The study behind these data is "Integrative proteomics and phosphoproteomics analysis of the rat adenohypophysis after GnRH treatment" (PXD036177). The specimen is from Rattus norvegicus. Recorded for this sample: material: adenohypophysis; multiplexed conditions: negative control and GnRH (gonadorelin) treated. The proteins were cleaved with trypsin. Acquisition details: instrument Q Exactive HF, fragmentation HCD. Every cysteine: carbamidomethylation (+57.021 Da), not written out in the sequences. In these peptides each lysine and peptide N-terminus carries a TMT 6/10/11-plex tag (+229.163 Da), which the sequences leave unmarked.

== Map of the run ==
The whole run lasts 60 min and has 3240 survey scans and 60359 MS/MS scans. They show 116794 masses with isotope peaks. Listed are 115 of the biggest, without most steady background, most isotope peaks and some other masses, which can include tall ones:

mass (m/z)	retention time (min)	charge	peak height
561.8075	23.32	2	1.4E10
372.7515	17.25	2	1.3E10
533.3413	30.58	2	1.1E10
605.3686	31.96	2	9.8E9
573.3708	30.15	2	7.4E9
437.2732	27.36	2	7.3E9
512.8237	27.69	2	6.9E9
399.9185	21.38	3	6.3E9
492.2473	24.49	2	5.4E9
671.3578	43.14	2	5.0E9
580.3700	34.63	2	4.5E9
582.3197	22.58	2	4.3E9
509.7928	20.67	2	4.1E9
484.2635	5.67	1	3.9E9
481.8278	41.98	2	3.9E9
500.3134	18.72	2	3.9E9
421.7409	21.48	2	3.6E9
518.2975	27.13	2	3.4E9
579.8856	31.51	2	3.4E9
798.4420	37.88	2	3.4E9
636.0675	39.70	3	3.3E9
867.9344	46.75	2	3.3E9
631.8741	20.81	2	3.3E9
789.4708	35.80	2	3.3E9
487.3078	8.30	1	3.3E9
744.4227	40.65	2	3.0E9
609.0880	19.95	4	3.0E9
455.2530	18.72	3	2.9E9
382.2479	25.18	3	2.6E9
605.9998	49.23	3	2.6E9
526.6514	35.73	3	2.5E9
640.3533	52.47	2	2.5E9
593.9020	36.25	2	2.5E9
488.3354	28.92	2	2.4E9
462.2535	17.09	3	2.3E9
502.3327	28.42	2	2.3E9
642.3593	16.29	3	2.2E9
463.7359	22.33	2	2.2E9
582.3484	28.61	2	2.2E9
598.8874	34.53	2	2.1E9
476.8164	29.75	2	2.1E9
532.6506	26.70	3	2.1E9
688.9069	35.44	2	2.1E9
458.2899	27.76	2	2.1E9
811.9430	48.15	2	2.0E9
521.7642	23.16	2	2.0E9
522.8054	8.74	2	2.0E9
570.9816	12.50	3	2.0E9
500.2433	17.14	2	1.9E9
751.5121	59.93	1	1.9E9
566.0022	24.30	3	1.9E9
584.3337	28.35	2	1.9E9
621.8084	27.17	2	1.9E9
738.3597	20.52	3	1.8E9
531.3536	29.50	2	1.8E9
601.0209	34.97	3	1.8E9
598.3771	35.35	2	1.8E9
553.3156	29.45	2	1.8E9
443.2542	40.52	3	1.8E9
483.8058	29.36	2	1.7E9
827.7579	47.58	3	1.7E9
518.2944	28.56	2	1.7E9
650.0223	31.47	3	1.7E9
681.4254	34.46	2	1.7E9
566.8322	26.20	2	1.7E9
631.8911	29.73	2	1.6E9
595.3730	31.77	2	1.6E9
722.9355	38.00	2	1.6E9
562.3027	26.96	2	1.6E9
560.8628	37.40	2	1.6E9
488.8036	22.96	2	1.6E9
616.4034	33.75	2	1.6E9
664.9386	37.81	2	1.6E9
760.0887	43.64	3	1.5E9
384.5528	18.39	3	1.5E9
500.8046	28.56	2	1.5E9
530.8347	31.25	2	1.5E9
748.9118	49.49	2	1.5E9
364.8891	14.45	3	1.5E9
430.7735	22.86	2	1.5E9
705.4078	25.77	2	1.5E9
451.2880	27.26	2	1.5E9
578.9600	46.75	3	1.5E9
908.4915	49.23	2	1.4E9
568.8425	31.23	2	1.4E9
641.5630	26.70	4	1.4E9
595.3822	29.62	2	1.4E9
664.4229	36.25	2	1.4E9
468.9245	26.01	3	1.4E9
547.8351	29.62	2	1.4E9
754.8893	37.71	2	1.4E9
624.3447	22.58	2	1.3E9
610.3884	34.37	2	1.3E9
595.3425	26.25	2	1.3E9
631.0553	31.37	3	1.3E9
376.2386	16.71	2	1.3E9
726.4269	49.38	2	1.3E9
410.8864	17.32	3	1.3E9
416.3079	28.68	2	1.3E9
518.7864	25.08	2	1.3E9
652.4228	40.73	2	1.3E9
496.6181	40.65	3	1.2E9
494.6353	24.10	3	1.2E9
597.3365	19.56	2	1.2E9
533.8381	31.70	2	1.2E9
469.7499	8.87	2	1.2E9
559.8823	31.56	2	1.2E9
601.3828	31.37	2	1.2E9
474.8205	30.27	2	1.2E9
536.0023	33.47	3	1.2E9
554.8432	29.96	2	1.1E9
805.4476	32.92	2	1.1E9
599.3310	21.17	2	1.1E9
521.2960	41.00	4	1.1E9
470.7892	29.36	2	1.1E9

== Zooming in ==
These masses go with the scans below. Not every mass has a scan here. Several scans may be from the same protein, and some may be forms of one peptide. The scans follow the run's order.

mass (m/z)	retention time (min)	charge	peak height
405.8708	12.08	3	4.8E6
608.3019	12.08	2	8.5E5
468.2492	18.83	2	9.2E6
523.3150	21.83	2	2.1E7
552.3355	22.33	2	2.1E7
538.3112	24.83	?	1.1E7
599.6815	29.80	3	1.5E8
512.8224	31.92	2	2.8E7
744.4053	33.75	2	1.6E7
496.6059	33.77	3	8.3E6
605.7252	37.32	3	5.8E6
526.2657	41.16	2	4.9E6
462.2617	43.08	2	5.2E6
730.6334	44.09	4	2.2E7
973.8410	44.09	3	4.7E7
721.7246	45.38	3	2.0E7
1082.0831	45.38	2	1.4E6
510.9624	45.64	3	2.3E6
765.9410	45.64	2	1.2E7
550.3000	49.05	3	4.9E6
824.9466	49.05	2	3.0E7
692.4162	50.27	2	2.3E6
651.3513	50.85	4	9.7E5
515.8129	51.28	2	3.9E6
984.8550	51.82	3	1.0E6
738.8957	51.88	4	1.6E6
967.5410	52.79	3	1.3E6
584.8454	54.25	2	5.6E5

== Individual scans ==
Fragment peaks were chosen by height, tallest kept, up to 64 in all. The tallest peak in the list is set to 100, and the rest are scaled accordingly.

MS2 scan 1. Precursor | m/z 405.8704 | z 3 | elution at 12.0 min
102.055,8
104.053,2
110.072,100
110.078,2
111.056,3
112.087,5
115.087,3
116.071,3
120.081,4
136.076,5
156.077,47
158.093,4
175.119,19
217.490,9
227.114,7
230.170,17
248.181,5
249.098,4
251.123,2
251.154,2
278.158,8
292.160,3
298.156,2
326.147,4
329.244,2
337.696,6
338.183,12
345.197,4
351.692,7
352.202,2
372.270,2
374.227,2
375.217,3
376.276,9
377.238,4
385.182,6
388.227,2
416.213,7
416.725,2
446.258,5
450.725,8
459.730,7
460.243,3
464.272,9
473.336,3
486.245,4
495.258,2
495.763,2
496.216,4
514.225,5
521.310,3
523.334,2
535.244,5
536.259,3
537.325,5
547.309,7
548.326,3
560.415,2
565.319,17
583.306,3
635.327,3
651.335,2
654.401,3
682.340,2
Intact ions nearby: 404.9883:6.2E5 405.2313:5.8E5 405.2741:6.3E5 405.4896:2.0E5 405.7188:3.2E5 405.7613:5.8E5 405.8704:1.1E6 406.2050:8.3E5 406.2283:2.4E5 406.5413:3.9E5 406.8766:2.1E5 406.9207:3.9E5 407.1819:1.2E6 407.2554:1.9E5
What each peak is:
y1	156.077
y2	227.114
y3	298.156
y4	385.182
y5	514.225
y6++	326.147
b1	377.238
b2	464.272
b3	565.319
b4++	351.692
b5++	416.213
b6++	459.730
y5-H2O	496.216
b2-H2O	446.258
b3-H2O	547.309
b6-H2O++	450.725
b7-H2O++	486.245
a3	537.325
imm. E	102.055
imm. H	110.072
imm. F	120.081
whole tag	230.170
Matches:
* FSTHESAAH	0.99

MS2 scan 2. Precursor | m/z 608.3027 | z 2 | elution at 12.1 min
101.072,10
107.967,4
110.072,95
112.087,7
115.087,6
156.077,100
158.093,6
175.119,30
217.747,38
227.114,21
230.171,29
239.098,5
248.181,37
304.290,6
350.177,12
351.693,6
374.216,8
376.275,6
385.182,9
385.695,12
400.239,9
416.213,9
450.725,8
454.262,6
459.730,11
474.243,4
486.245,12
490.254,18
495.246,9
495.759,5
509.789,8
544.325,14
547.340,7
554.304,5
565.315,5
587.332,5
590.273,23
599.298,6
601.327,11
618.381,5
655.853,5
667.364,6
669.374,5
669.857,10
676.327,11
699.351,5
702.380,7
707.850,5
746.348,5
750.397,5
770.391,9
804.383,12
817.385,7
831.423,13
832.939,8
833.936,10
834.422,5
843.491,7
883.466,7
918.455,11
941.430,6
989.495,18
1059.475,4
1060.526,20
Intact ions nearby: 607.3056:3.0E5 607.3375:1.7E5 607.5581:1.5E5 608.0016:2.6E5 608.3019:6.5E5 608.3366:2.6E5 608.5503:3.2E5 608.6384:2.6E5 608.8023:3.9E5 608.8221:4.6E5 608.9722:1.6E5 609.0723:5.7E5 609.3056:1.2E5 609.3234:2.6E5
The same neutral mass as scan 1, at another charge and at about the same time. Shared peaks include that scan's b3, b4++, b5++, b6++, y1, y2 and y4.
What each peak is:
y1	156.077
y2	227.114
y4	385.182
b3	565.315
b4	702.380
b4++	351.693
b5	831.423
b5++	416.213
b6	918.455
b6++	459.730
b7	989.495
b7++	495.246
b8	1060.526
b6-H2O++	450.725
b7-H2O++	486.245
precursor-H2O++	599.298
imm. H	110.072
whole tag	230.171
Matches:
* FSTHESAAH	0.95

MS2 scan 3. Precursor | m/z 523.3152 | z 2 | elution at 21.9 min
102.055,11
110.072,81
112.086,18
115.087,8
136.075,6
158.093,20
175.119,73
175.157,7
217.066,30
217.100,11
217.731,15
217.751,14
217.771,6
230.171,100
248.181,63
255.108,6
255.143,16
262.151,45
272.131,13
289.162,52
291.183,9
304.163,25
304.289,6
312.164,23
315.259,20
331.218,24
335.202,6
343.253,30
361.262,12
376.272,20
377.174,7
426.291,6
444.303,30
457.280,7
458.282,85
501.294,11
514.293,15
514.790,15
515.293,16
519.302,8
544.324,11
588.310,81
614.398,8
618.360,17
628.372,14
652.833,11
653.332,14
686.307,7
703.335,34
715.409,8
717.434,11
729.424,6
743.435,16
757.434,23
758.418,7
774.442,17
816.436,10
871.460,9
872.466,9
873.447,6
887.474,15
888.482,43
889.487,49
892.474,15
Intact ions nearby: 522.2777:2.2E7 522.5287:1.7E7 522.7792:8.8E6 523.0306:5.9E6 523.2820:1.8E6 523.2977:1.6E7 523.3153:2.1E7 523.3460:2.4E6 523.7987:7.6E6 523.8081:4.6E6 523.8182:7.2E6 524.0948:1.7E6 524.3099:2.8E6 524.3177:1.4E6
What each peak is:
y1	175.119
y5	515.293
y6	628.372
y7	715.409
b1	331.218
b4	618.360
b5	717.434
y1-NH3	158.093
y2-NH3	255.143
y3-NH3	312.164
imm. R-NH3	112.086
whole tag	230.171
Matches:
* TSLSVGPR	0.95

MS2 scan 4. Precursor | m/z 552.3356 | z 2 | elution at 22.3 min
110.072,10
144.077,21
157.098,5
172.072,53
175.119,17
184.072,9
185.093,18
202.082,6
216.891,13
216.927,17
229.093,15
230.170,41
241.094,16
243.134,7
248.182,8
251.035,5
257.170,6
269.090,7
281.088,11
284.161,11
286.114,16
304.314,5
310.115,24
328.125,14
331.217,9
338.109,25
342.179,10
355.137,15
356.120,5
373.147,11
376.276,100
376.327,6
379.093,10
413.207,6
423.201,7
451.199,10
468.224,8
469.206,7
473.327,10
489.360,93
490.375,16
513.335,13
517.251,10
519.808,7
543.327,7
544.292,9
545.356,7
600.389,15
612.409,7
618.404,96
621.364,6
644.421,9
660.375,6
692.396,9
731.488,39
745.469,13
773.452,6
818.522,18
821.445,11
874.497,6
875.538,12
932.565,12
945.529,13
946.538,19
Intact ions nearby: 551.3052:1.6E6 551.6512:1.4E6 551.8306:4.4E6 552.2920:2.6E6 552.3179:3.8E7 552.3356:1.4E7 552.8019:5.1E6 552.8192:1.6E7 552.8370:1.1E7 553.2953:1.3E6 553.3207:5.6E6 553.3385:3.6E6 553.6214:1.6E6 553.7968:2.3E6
What each peak is:
y1	175.119
y6	660.375
y7	773.452
b1	331.217
b3	545.356
b4	644.421
b5	745.469
y3-NH3	342.179
precursor-H2O++	543.327
whole tag	230.170
Matches:
* TITVTPSR	0.90

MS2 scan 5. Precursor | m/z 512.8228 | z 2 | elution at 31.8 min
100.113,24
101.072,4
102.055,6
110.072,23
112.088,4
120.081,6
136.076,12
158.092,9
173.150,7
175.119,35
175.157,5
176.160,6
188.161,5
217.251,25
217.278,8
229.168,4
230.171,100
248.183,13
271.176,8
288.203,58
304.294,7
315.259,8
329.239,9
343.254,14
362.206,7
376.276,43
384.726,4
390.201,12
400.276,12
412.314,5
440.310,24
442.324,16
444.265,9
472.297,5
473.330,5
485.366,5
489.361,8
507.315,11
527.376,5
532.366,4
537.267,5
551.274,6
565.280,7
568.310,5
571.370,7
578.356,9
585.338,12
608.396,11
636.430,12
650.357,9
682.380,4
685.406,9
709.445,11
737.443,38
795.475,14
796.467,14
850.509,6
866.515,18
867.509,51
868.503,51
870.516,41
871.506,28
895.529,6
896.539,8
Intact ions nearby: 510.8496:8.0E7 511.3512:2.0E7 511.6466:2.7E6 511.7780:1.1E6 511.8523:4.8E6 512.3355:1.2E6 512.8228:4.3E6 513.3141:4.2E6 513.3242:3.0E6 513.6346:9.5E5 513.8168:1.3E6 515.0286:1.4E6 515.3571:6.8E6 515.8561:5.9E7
What each peak is:
y1	175.119
y2	288.203
y5	585.338
b2	440.310
b4	608.396
b5	737.443
y1-NH3	158.092
y2-NH3	271.176
y5-NH3	568.310
a2	412.314
a5	709.445
imm. E	102.055
imm. R-NH3	112.088
whole tag	230.171
Matches:
* PLPAELR	0.35

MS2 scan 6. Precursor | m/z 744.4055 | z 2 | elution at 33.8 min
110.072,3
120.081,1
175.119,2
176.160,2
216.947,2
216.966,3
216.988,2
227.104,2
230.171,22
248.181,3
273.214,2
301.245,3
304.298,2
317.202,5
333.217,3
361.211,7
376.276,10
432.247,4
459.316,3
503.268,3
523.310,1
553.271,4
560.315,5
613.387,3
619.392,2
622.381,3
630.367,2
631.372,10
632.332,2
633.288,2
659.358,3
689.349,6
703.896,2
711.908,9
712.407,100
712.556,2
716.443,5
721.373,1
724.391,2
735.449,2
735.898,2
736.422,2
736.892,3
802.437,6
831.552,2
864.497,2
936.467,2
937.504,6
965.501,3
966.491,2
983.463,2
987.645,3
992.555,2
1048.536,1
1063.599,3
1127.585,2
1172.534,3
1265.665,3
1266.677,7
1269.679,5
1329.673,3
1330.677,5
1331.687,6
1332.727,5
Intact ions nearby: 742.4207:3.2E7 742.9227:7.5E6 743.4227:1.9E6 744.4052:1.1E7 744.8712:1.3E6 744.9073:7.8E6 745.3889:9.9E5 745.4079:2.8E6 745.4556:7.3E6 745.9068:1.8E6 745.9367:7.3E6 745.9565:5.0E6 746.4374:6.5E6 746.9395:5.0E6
What each peak is:
y1	376.276
y2	523.310
y7	1127.585
b1	361.211
b2	432.247
b4	689.349
b5	802.437
b6	965.501
y2-CH4SO	459.316
y3-CH4SO	622.381
y5-CH4SO	864.497
y6-CH4SO	992.555
y7-CH4SO	1063.599
b7-CH4SO	1048.536
a1	333.217
a6	937.504
precursor-CH4SO++	712.407
precursor-NH3++	735.898
whole tag	230.171
Matches:
* MAQELYM[+15.9949]K	0.90

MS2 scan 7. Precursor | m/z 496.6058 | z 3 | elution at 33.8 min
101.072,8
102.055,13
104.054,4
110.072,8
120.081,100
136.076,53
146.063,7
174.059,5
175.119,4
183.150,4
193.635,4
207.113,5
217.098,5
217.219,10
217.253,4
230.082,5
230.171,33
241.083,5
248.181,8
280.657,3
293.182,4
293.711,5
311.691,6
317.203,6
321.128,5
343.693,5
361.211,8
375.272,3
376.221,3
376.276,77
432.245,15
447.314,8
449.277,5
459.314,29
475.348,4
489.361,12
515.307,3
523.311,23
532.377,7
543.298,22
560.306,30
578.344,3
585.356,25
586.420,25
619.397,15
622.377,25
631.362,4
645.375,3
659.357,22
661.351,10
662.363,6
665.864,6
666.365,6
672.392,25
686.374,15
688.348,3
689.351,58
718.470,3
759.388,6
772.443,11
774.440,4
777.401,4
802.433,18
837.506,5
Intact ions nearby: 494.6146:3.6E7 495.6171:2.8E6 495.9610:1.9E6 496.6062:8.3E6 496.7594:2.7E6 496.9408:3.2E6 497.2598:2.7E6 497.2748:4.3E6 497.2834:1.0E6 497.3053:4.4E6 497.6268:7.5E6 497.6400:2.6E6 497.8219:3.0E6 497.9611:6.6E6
Same neutral mass as scan 6, at another charge and at about the same time. The peaks in common include that scan's b1, b2, b4, b5, y1 and y2.
What each peak is:
y1	376.276
y2	523.311
y3	686.374
y3++	343.693
b1	361.211
b2	432.245
b3	560.306
b4	689.351
b5	802.433
y2-CH4SO	459.314
y3-CH4SO	622.377
y3-CH4SO++	311.691
a4	661.351
a5	774.440
imm. Q	101.072
imm. E	102.055
imm. M	104.054
imm. Y	136.076
whole tag	230.171
Matches:
* MAQELYM[+15.9949]K	0.99

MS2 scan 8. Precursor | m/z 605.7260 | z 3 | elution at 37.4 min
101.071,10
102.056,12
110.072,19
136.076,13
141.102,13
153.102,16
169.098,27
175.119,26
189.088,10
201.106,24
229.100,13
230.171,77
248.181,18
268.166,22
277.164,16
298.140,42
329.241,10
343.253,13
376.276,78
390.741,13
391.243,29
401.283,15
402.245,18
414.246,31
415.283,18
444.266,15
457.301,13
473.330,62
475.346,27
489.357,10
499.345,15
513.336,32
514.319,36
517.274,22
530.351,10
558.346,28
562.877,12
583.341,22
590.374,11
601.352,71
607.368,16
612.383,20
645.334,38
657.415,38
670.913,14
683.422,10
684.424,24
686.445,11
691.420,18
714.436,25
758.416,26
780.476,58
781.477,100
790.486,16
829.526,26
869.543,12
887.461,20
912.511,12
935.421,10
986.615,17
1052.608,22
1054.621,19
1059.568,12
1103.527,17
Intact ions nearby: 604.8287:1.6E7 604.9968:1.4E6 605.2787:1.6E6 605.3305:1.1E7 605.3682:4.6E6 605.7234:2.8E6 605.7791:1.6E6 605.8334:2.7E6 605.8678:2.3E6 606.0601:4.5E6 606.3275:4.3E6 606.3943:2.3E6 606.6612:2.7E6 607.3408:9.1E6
What each peak is:
y1	376.276
y2	475.346
y3	590.374
y4	691.420
y5	790.486
y7	986.615
b3++	415.283
b5++	513.336
b6++	562.877
b8++	670.913
imm. E	102.056
whole tag	230.171
Matches:
* EKIPVVTDVK	0.99

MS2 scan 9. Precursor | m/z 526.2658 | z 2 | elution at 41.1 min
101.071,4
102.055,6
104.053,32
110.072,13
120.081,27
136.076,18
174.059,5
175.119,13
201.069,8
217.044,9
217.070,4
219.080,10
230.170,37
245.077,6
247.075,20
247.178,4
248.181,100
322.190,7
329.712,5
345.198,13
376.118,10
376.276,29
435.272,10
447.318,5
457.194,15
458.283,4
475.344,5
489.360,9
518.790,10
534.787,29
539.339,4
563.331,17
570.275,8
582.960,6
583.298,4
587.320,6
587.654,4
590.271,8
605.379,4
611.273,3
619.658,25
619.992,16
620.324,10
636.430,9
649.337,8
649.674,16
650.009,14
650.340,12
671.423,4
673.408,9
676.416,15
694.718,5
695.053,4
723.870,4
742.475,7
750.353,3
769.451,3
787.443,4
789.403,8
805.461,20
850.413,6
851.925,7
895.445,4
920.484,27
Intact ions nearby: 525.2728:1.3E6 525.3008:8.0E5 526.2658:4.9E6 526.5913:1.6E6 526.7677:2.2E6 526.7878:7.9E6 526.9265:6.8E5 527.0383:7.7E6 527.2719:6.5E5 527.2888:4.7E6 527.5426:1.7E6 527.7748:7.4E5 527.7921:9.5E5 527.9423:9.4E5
What each peak is: none
Matches: none found

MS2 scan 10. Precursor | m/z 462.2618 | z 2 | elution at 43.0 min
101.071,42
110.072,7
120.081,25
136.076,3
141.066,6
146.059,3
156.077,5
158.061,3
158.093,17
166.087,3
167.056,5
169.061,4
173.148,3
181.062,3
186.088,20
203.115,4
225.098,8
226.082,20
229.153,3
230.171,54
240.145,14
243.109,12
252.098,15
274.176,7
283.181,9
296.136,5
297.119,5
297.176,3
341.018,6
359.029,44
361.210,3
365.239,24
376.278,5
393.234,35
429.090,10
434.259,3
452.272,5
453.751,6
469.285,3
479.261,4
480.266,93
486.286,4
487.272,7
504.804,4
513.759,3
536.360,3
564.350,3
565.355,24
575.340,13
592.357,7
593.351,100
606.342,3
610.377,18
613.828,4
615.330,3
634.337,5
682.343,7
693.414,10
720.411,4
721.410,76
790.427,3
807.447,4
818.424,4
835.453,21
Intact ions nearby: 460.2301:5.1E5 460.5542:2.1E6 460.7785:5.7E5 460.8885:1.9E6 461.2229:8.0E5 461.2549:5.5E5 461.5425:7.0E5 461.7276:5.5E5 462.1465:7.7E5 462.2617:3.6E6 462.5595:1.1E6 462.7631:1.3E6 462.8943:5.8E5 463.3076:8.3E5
What each peak is: none
Matches: unidentified

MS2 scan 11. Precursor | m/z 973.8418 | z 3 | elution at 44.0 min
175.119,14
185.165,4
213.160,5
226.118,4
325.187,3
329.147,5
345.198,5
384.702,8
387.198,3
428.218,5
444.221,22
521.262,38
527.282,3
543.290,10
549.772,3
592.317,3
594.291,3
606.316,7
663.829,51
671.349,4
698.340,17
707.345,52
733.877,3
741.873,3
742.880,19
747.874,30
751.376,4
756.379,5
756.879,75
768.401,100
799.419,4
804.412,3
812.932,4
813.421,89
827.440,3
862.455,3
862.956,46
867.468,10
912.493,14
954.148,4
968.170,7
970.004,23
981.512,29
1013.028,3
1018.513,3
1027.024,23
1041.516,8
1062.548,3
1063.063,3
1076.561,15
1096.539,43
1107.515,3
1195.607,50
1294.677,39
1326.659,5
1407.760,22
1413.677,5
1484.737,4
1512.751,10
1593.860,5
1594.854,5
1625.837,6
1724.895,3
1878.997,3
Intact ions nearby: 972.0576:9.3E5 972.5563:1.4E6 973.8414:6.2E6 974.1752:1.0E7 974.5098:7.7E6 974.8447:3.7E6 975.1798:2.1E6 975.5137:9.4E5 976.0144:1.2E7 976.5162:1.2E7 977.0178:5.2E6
What each peak is:
y1	175.119
y3	387.198
y4	444.221
y5	543.290
y6	671.349
y7	768.401
y7++	384.702
y8	867.468
y9	981.512
y10	1096.539
y11	1195.607
y12	1294.677
y13	1407.760
y15	1593.860
y18	1878.997
b1	345.198
b7	1041.516
b7++	521.262
b8++	549.772
b9++	606.316
b10	1326.659
b10++	663.829
b11	1413.677
b11++	707.345
b12	1512.751
b12++	756.879
b13	1625.837
b13++	813.421
b14	1724.895
b14++	862.956
b15++	912.493
b16++	970.004
b17++	1027.024
b18++	1076.561
y7-NH3	751.376
b11-H2O++	698.340
b12-H2O++	747.874
b13-H2O++	804.412
b17-NH3++	1018.513
precursor-NH3+++	968.170
int(VI-CO)	185.165
int(VI)	213.160
int(PQ)	226.118
int(VPQ)	325.187
int(QEA)	329.147
int(PQVGPD)	594.291
y15 iso1	1594.854
Matches:
* DRPQEADGIDSVIVVDNVPQVGPDR	0.99

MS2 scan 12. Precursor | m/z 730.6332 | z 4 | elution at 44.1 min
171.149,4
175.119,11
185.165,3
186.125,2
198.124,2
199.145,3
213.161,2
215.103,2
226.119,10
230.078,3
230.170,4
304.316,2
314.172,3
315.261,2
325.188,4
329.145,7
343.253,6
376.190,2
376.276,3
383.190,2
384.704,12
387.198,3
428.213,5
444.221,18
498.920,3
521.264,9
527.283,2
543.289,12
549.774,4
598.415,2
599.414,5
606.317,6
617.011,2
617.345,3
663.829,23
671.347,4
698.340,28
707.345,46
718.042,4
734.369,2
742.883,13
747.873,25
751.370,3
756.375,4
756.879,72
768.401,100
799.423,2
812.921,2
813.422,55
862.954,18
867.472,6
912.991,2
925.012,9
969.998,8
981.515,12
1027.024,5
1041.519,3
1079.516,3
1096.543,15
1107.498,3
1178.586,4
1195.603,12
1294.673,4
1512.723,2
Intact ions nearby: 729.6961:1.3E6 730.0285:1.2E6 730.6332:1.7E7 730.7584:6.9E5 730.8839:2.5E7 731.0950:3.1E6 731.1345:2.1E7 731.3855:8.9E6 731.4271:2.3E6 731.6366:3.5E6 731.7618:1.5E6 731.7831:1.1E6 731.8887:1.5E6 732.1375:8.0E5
The same neutral mass as scan 11, in a different charge state and at about the same time. Shared peaks include that scan's y6, y7, y7++, y8, y9, y10, y11 and y12.
What each peak is:
y1	175.119
y3	387.198
y4	444.221
y5	543.289
y6	671.347
y7	768.401
y7++	384.704
y8	867.472
y9	981.515
y10	1096.543
y11	1195.603
y12	1294.673
b7	1041.519
b7++	521.264
b8++	549.774
b9++	606.317
b10++	663.829
b11++	707.345
b12++	756.879
b13++	813.422
b14++	862.954
b16++	969.998
b17++	1027.024
y7-NH3	751.370
y7-NH3++	376.190
y10-NH3	1079.516
y11-NH3	1178.586
b11-H2O++	698.340
b12-H2O++	747.873
int(VV-CO)	171.149
int(VI-CO)	185.165
int(PQ-CO)	198.124
int(VV)	199.145
int(VI)	213.161
int(VD)	215.103
int(PQ)	226.119
int(DN)	230.078
int(VVD)	314.172
int(VPQ)	325.188
int(QEA)	329.145
int(VVDN)	428.213
whole tag	230.170
Matches:
* DRPQEADGIDSVIVVDNVPQVGPDR	0.99

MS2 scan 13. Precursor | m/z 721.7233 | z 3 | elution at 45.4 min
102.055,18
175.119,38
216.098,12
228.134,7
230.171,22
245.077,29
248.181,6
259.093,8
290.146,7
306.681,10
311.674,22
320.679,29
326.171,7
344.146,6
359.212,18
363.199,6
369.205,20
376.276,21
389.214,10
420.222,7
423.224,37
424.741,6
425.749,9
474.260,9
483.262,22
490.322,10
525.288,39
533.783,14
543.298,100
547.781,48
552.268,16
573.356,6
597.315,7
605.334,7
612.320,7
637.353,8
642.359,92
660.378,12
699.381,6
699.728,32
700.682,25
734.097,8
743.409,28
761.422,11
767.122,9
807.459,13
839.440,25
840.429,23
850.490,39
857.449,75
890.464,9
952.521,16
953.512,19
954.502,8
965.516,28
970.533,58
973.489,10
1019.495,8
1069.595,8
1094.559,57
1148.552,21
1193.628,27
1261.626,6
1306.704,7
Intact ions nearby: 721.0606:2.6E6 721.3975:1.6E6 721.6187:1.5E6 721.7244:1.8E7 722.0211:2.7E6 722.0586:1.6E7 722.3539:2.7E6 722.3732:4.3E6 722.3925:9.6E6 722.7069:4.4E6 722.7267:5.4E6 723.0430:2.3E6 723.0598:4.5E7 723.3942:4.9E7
What each peak is:
y1	175.119
y2	290.146
y3	389.214
y6	642.359
y7	743.409
y8	857.449
y9	970.533
y10	1069.595
b1	359.212
b3	543.298
b6	850.490
b7	965.516
b8	1094.559
b9	1193.628
b10	1306.704
y7-H2O++	363.199
y8-H2O	839.440
y8-NH3	840.429
y8-H2O++	420.222
y9-H2O	952.521
y9-NH3	953.512
b3-H2O	525.288
int(NT)	216.098
int(IN)	228.134
int(DE)	245.077
int(PID)	326.171
int(DEV)	344.146
int(PPID)	423.224
int(PPIDE)	552.268
imm. E	102.055
whole tag	230.171
Matches:
* EPSPPIDEVINTPGVVDR	0.99

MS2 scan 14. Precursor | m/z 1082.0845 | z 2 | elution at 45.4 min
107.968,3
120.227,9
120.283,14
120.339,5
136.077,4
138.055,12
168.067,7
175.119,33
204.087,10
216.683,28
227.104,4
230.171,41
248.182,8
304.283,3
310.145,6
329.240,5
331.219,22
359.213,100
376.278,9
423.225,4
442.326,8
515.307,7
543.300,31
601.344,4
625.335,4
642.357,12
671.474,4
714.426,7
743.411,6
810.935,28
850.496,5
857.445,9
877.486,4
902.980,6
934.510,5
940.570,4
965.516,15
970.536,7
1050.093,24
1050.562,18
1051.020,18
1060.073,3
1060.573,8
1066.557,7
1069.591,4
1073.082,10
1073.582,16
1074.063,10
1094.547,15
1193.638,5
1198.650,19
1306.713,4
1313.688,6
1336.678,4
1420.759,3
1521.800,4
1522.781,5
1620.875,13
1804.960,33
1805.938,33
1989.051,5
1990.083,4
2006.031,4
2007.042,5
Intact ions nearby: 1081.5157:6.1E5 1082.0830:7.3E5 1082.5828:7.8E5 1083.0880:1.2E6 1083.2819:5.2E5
Same neutral mass as scan 13, in a different charge state and at about the same time. The peaks in common include scan 13's b9, b10, y1, y6, y7, y8, y9 and y10.
What each peak is:
y1	175.119
y6	642.357
y7	743.411
y8	857.445
y9	970.536
y10	1069.591
y11	1198.650
y12	1313.688
y15	1620.875
y15++	810.935
y17	1804.960
y17++	902.980
b1	359.213
b3	543.300
b6	850.496
b7	965.516
b8	1094.547
b9	1193.638
b10	1306.713
b11	1420.759
b12	1521.800
b17	1989.051
y6-NH3	625.335
a1	331.219
a3	515.307
precursor-H2O++	1073.082
precursor-NH3++	1073.582
int(PPID)	423.225
whole tag	230.171
Matches:
* EPSPPIDEVINTPGVVDR	0.99

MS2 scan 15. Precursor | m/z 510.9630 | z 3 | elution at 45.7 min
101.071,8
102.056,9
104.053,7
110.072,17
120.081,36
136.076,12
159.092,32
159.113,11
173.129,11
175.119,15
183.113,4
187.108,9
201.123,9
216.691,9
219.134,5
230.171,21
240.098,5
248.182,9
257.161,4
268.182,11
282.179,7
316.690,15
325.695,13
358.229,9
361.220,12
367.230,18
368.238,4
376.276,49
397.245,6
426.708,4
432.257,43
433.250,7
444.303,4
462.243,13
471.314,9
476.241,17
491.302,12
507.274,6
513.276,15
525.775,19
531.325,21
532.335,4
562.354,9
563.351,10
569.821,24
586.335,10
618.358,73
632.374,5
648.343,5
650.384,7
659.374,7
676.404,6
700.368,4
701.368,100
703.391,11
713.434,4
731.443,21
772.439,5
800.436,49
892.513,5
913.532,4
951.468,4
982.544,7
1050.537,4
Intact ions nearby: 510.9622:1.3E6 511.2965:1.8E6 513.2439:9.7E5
What each peak is:
y1	175.119
y3	361.220
y4	432.257
y5	531.325
y6	618.358
y7	731.443
b1	358.229
b2	471.314
b3	586.335
b4	701.368
b5	800.436
y2-NH3	257.161
y7-H2O	713.434
b7-H2O	982.544
a5	772.439
int(SV-CO)	159.113
int(LS-CO)	173.129
int(LS-H2O)	183.113
int(SV)	187.108
int(LS)	201.123
imm. Q	101.071
whole tag	230.171
Matches:
* QIDDVLSVASVR	0.99

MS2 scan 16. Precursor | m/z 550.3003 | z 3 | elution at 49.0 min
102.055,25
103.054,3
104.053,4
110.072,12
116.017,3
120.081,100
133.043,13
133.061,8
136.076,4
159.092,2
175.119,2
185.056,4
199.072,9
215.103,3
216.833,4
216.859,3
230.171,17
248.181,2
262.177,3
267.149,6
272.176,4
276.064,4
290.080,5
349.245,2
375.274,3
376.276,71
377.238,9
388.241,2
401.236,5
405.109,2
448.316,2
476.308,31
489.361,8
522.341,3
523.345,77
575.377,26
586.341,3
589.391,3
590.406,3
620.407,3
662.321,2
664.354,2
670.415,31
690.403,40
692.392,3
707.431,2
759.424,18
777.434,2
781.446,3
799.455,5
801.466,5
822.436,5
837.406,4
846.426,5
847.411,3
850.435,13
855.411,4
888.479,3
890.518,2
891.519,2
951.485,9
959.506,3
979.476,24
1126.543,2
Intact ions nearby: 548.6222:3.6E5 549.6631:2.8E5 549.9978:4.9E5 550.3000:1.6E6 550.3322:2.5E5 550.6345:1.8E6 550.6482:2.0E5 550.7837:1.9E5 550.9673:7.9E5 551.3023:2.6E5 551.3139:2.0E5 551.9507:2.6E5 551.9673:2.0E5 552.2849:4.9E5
What each peak is:
y1	376.276
y2	523.345
y2++	262.177
y3	670.415
y4	799.455
b1	377.238
b2	476.308
b3	575.377
b4	690.403
b5	850.435
b6	979.476
b7	1126.543
y4-H2O	781.446
a1	349.245
a2	448.316
a5	822.436
a6	951.485
int(VD)	215.103
int(DC)	276.064
int(CE)	290.080
int(DCE)	405.109
imm. E	102.055
imm. F	120.081
imm. C(cam)	133.043
whole tag	230.171
Matches:
* FVVDCEFFK	0.99

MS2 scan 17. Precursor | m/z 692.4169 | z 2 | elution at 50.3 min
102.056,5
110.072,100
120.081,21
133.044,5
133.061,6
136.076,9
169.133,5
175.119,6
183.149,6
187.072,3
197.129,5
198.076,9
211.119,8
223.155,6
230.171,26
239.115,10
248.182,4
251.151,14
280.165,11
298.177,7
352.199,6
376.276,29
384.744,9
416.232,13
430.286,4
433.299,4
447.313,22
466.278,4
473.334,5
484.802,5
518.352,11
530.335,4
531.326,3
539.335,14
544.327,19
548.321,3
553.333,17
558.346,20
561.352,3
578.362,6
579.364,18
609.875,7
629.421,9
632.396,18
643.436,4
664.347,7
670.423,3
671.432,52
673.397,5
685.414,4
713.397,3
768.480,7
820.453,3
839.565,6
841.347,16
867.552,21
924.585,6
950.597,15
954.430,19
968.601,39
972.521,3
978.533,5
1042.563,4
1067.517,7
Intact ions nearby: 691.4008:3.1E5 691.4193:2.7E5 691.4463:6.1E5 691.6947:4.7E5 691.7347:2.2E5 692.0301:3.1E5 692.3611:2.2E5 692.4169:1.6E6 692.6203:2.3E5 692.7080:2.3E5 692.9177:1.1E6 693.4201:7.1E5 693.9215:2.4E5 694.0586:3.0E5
What each peak is:
y3	416.232
y6	713.397
b2	430.286
b3	558.346
b4	671.432
b5	768.480
b6	867.552
b7	968.601
b8++	553.333
b9++	609.875
b7-H2O	950.597
b8-H2O++	544.327
a4	643.436
int(PV-CO)	169.133
int(PV)	197.129
int(TH-CO)	211.119
int(HL-CO)	223.155
int(TH)	239.115
int(HL)	251.151
int(PVT-H2O)	280.165
int(PVT)	298.177
int(THL)	352.199
int(PVTHL)	548.321
imm. H	110.072
imm. F	120.081
whole tag	230.171
Matches:
* SIQLPVTHLF	0.99

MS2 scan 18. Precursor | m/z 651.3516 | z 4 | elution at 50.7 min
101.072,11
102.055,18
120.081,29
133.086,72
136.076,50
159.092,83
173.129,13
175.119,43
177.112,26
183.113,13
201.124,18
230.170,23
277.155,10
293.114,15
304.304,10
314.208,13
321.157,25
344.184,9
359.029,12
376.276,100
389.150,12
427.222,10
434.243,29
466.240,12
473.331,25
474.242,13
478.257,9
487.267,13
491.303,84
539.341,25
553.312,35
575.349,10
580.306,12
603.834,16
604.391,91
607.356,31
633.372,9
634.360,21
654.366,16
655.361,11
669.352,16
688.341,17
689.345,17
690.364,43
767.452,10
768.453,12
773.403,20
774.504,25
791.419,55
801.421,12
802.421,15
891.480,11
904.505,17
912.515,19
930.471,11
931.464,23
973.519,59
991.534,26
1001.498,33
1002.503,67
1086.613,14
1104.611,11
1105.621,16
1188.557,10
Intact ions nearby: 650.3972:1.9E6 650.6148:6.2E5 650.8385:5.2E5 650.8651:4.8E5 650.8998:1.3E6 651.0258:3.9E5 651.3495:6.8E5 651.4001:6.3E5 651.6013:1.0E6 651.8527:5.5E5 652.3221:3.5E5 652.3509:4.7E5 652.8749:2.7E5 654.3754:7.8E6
What each peak is:
y1	376.276
y2	491.303
y3	604.391
y5	774.504
y8	1105.621
y8++	553.312
y9++	603.834
b3	575.349
b4	690.364
b5	791.419
b6	904.505
b7	991.534
b8	1104.611
b5-H2O	773.403
b7-H2O	973.519
b8-H2O	1086.613
int(LS-CO)	173.129
int(LS-H2O)	183.113
int(LS)	201.124
int(IY)	277.155
int(YE)	293.114
int(LSI)	314.208
int(PSM[+15.9949]G)	389.150
imm. E	102.055
imm. Y	136.076
whole tag	230.170
Matches:
* MTLDTLSIYETPSM[+15.9949]GLLDK	0.99

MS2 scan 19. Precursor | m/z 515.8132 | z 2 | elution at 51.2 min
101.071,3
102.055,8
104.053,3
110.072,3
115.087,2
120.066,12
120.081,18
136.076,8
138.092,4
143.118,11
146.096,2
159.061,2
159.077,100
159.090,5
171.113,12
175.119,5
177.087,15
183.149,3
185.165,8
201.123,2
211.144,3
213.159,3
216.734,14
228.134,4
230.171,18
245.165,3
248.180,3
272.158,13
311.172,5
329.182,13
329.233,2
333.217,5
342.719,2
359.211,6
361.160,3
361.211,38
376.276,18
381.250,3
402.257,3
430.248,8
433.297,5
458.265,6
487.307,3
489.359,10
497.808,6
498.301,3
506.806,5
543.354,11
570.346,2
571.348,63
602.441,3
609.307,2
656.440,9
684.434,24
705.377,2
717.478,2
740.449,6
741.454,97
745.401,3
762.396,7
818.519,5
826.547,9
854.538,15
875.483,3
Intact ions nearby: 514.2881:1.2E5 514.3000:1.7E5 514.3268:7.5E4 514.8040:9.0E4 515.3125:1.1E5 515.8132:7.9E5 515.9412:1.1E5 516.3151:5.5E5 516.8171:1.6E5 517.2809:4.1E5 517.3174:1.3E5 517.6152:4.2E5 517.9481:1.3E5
What each peak is:
y1	120.066
y2	177.087
b1	361.211
b2	458.265
b3	571.348
b4	684.434
b5	741.454
b6	854.538
y1-H2O	102.055
y2-H2O	159.077
y3-H2O	272.158
y4-H2O	329.182
a1	333.217
a3	543.354
a4	656.440
a6	826.547
precursor-H2O++	506.806
int(IG-CO)	143.118
int(IG)	171.113
int(PL-CO)	183.149
int(PL)	211.144
int(GLG)	228.134
int(PLIG)	381.250
imm. M	104.053
whole tag	230.171
Matches:
* MPLIGLGT	0.99

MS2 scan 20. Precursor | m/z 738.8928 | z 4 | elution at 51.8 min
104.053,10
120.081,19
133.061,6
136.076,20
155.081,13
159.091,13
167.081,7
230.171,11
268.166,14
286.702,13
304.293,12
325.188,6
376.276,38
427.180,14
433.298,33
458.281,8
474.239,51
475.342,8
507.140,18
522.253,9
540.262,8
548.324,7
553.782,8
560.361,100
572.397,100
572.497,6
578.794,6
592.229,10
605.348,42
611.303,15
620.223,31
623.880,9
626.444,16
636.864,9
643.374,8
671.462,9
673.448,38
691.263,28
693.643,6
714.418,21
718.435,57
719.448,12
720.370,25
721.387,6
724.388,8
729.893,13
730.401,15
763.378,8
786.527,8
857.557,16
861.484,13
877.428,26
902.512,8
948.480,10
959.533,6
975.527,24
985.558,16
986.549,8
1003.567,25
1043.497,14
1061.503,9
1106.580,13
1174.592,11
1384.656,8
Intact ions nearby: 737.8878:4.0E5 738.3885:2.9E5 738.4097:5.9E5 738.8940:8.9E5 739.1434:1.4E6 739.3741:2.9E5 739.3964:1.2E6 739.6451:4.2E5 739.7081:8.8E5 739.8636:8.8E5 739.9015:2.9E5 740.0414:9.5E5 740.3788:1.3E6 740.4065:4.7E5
What each peak is:
y1	376.276
y2	475.342
y3	572.397
y3++	286.702
y4	671.462
y5	857.557
b4	763.378
b5	877.428
b7	1061.503
b8	1174.592
b7-H2O	1043.497
imm. M	104.053
imm. F	120.081
imm. W	159.091
whole tag	230.171
Matches:
* QFEENPSIISDLTGTSM[+15.9949]WVPVK	0.90

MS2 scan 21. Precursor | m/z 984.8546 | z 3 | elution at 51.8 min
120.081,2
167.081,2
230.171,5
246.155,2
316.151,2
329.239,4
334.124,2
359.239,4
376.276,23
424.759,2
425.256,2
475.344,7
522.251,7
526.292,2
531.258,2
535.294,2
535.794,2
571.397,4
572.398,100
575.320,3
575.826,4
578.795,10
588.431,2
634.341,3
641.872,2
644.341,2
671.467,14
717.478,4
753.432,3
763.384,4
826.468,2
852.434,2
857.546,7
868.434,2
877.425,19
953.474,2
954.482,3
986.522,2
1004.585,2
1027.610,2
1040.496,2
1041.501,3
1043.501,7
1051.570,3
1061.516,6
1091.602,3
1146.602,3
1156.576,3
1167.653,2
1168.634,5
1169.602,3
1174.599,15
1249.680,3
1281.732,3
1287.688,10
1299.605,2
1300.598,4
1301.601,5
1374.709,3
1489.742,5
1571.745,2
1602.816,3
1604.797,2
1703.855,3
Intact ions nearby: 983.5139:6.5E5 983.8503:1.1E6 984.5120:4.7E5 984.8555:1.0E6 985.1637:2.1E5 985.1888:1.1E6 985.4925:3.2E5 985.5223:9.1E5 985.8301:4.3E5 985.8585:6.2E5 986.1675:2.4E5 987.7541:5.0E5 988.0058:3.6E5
The same neutral mass as scan 20, at another charge and at about the same time. Recurring here: scan 20's b5, b7, b8, y1, y2, y3, y4 and y5.
What each peak is:
y1	376.276
y2	475.344
y3	572.398
y4	671.467
y5	857.546
y6	1004.585
y7	1091.602
y9	1249.680
b3	634.341
b4	763.384
b5	877.425
b7	1061.516
b8	1174.599
b9	1287.688
b10	1374.709
b11	1489.742
b12	1602.816
b13	1703.855
y7-CH4SO	1027.610
b7-H2O	1043.501
b8-H2O	1156.576
a8	1146.602
int(ISD)	316.151
int(M[+15.9949]W)	334.124
imm. F	120.081
whole tag	230.171
Matches:
* QFEENPSIISDLTGTSM[+15.9949]WVPVK	0.99
Likely interfering peptide: VPPETIDSVIVGNVMQSSSDAAYLAR, 3+, precursor 983.52. Ions: y2 246.155, y3 359.239, b5 753.432, y9 953.474, y10 1040.496, b9 1167.653, y12 1299.605

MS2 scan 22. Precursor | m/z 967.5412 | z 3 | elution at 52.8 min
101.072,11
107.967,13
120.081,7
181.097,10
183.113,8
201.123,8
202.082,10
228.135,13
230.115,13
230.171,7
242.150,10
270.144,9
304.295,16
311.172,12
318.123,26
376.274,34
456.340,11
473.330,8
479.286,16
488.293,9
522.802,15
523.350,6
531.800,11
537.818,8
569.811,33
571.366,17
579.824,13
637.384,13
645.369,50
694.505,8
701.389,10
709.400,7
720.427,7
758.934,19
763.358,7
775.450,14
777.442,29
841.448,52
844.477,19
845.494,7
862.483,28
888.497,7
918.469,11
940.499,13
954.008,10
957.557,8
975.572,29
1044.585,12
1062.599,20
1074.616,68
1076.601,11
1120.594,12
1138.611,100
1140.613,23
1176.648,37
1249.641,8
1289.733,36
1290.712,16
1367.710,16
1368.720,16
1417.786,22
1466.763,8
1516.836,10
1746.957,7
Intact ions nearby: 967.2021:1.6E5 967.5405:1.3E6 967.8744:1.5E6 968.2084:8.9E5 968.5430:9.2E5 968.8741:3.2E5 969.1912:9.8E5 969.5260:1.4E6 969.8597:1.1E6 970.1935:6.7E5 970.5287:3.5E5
What each peak is: none
Matches: unknown

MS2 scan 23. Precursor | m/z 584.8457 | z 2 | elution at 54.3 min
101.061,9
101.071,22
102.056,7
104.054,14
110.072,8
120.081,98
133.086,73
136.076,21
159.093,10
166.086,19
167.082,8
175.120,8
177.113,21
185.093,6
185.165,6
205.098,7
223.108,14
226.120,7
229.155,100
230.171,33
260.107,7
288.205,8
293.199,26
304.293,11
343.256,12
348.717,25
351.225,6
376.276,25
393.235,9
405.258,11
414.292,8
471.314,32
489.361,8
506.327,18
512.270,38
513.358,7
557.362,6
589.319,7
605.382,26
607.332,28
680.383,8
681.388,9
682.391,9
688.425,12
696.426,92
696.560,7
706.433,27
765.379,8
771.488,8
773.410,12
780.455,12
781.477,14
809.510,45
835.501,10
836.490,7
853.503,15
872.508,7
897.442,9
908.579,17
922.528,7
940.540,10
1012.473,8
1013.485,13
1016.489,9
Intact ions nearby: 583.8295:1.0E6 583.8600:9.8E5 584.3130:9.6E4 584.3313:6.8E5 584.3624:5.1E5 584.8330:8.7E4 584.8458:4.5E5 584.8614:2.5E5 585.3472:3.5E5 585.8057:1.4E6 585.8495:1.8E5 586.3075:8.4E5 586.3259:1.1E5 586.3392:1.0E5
What each peak is:
y2	229.155
b1	393.235
b2	506.327
b3	605.382
b4	706.433
b5	853.503
b6	940.540
b4-H2O	688.425
b5-H2O	835.501
b6-H2O	922.528
imm. F	120.081
imm. Y	136.076
whole tag	230.171
Matches:
* YLVTFSPL	0.98

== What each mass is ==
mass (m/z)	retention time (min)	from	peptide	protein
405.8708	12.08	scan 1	FSTHESAAH	Tial1
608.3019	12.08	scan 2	FSTHESAAH	Tial1
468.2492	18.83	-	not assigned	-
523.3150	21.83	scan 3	TSLSVGPR	Trip4
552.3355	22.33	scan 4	TITVTPSR	Itga6
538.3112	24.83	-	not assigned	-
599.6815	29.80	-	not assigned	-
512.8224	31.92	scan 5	PLPAELR (only a guess)	-
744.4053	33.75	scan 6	MAQELYM[+15.9949]K	Eif3b
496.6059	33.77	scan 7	MAQELYM[+15.9949]K	Eif3b
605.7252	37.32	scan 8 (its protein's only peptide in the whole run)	EKIPVVTDVK	Slc1a4 (rests on one peptide)
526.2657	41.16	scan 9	not assigned	-
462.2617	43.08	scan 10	not assigned	-
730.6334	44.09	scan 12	DRPQEADGIDSVIVVDNVPQVGPDR	Eif3b
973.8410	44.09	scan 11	DRPQEADGIDSVIVVDNVPQVGPDR	Eif3b
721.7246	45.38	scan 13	EPSPPIDEVINTPGVVDR	Kpna6
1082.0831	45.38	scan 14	EPSPPIDEVINTPGVVDR	Kpna6
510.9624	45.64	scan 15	QIDDVLSVASVR	Akr1a1
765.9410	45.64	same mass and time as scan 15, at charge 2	QIDDVLSVASVR	Akr1a1
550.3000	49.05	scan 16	FVVDCEFFK	Pgap1
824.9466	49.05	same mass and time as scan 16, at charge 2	FVVDCEFFK	Pgap1
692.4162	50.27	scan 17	SIQLPVTHLF	Pgap1
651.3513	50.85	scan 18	MTLDTLSIYETPSM[+15.9949]GLLDK	Eif3b
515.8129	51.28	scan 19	MPLIGLGT	Akr1a1
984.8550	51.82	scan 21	QFEENPSIISDLTGTSM[+15.9949]WVPVK	Pgap1
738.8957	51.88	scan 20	QFEENPSIISDLTGTSM[+15.9949]WVPVK	Pgap1
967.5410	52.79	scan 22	not assigned	-
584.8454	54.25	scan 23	YLVTFSPL	Eif3b

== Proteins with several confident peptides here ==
- Scans 6, 7, 11, 12, 18 and 23: 4 peptides of Eukaryotic translation initiation factor 3 subunit B (Eif3b, Q4G061). These scans cover residues 158-182, 370-377, 424-442 and 746-753 of its 797 residues.
- Scans 15 and 19: 2 peptides of Aldo-keto reductase family 1 member A1 (Akr1a1, P51635). These scans cover residues 14-21 and 168-179 of its 325 residues.
- Scans 16, 17, 20 and 21: 3 peptides of GPI inositol-deacylase (Pgap1, Q765A7). These scans cover residues 332-353, 451-459 and 464-473 of its 922 residues.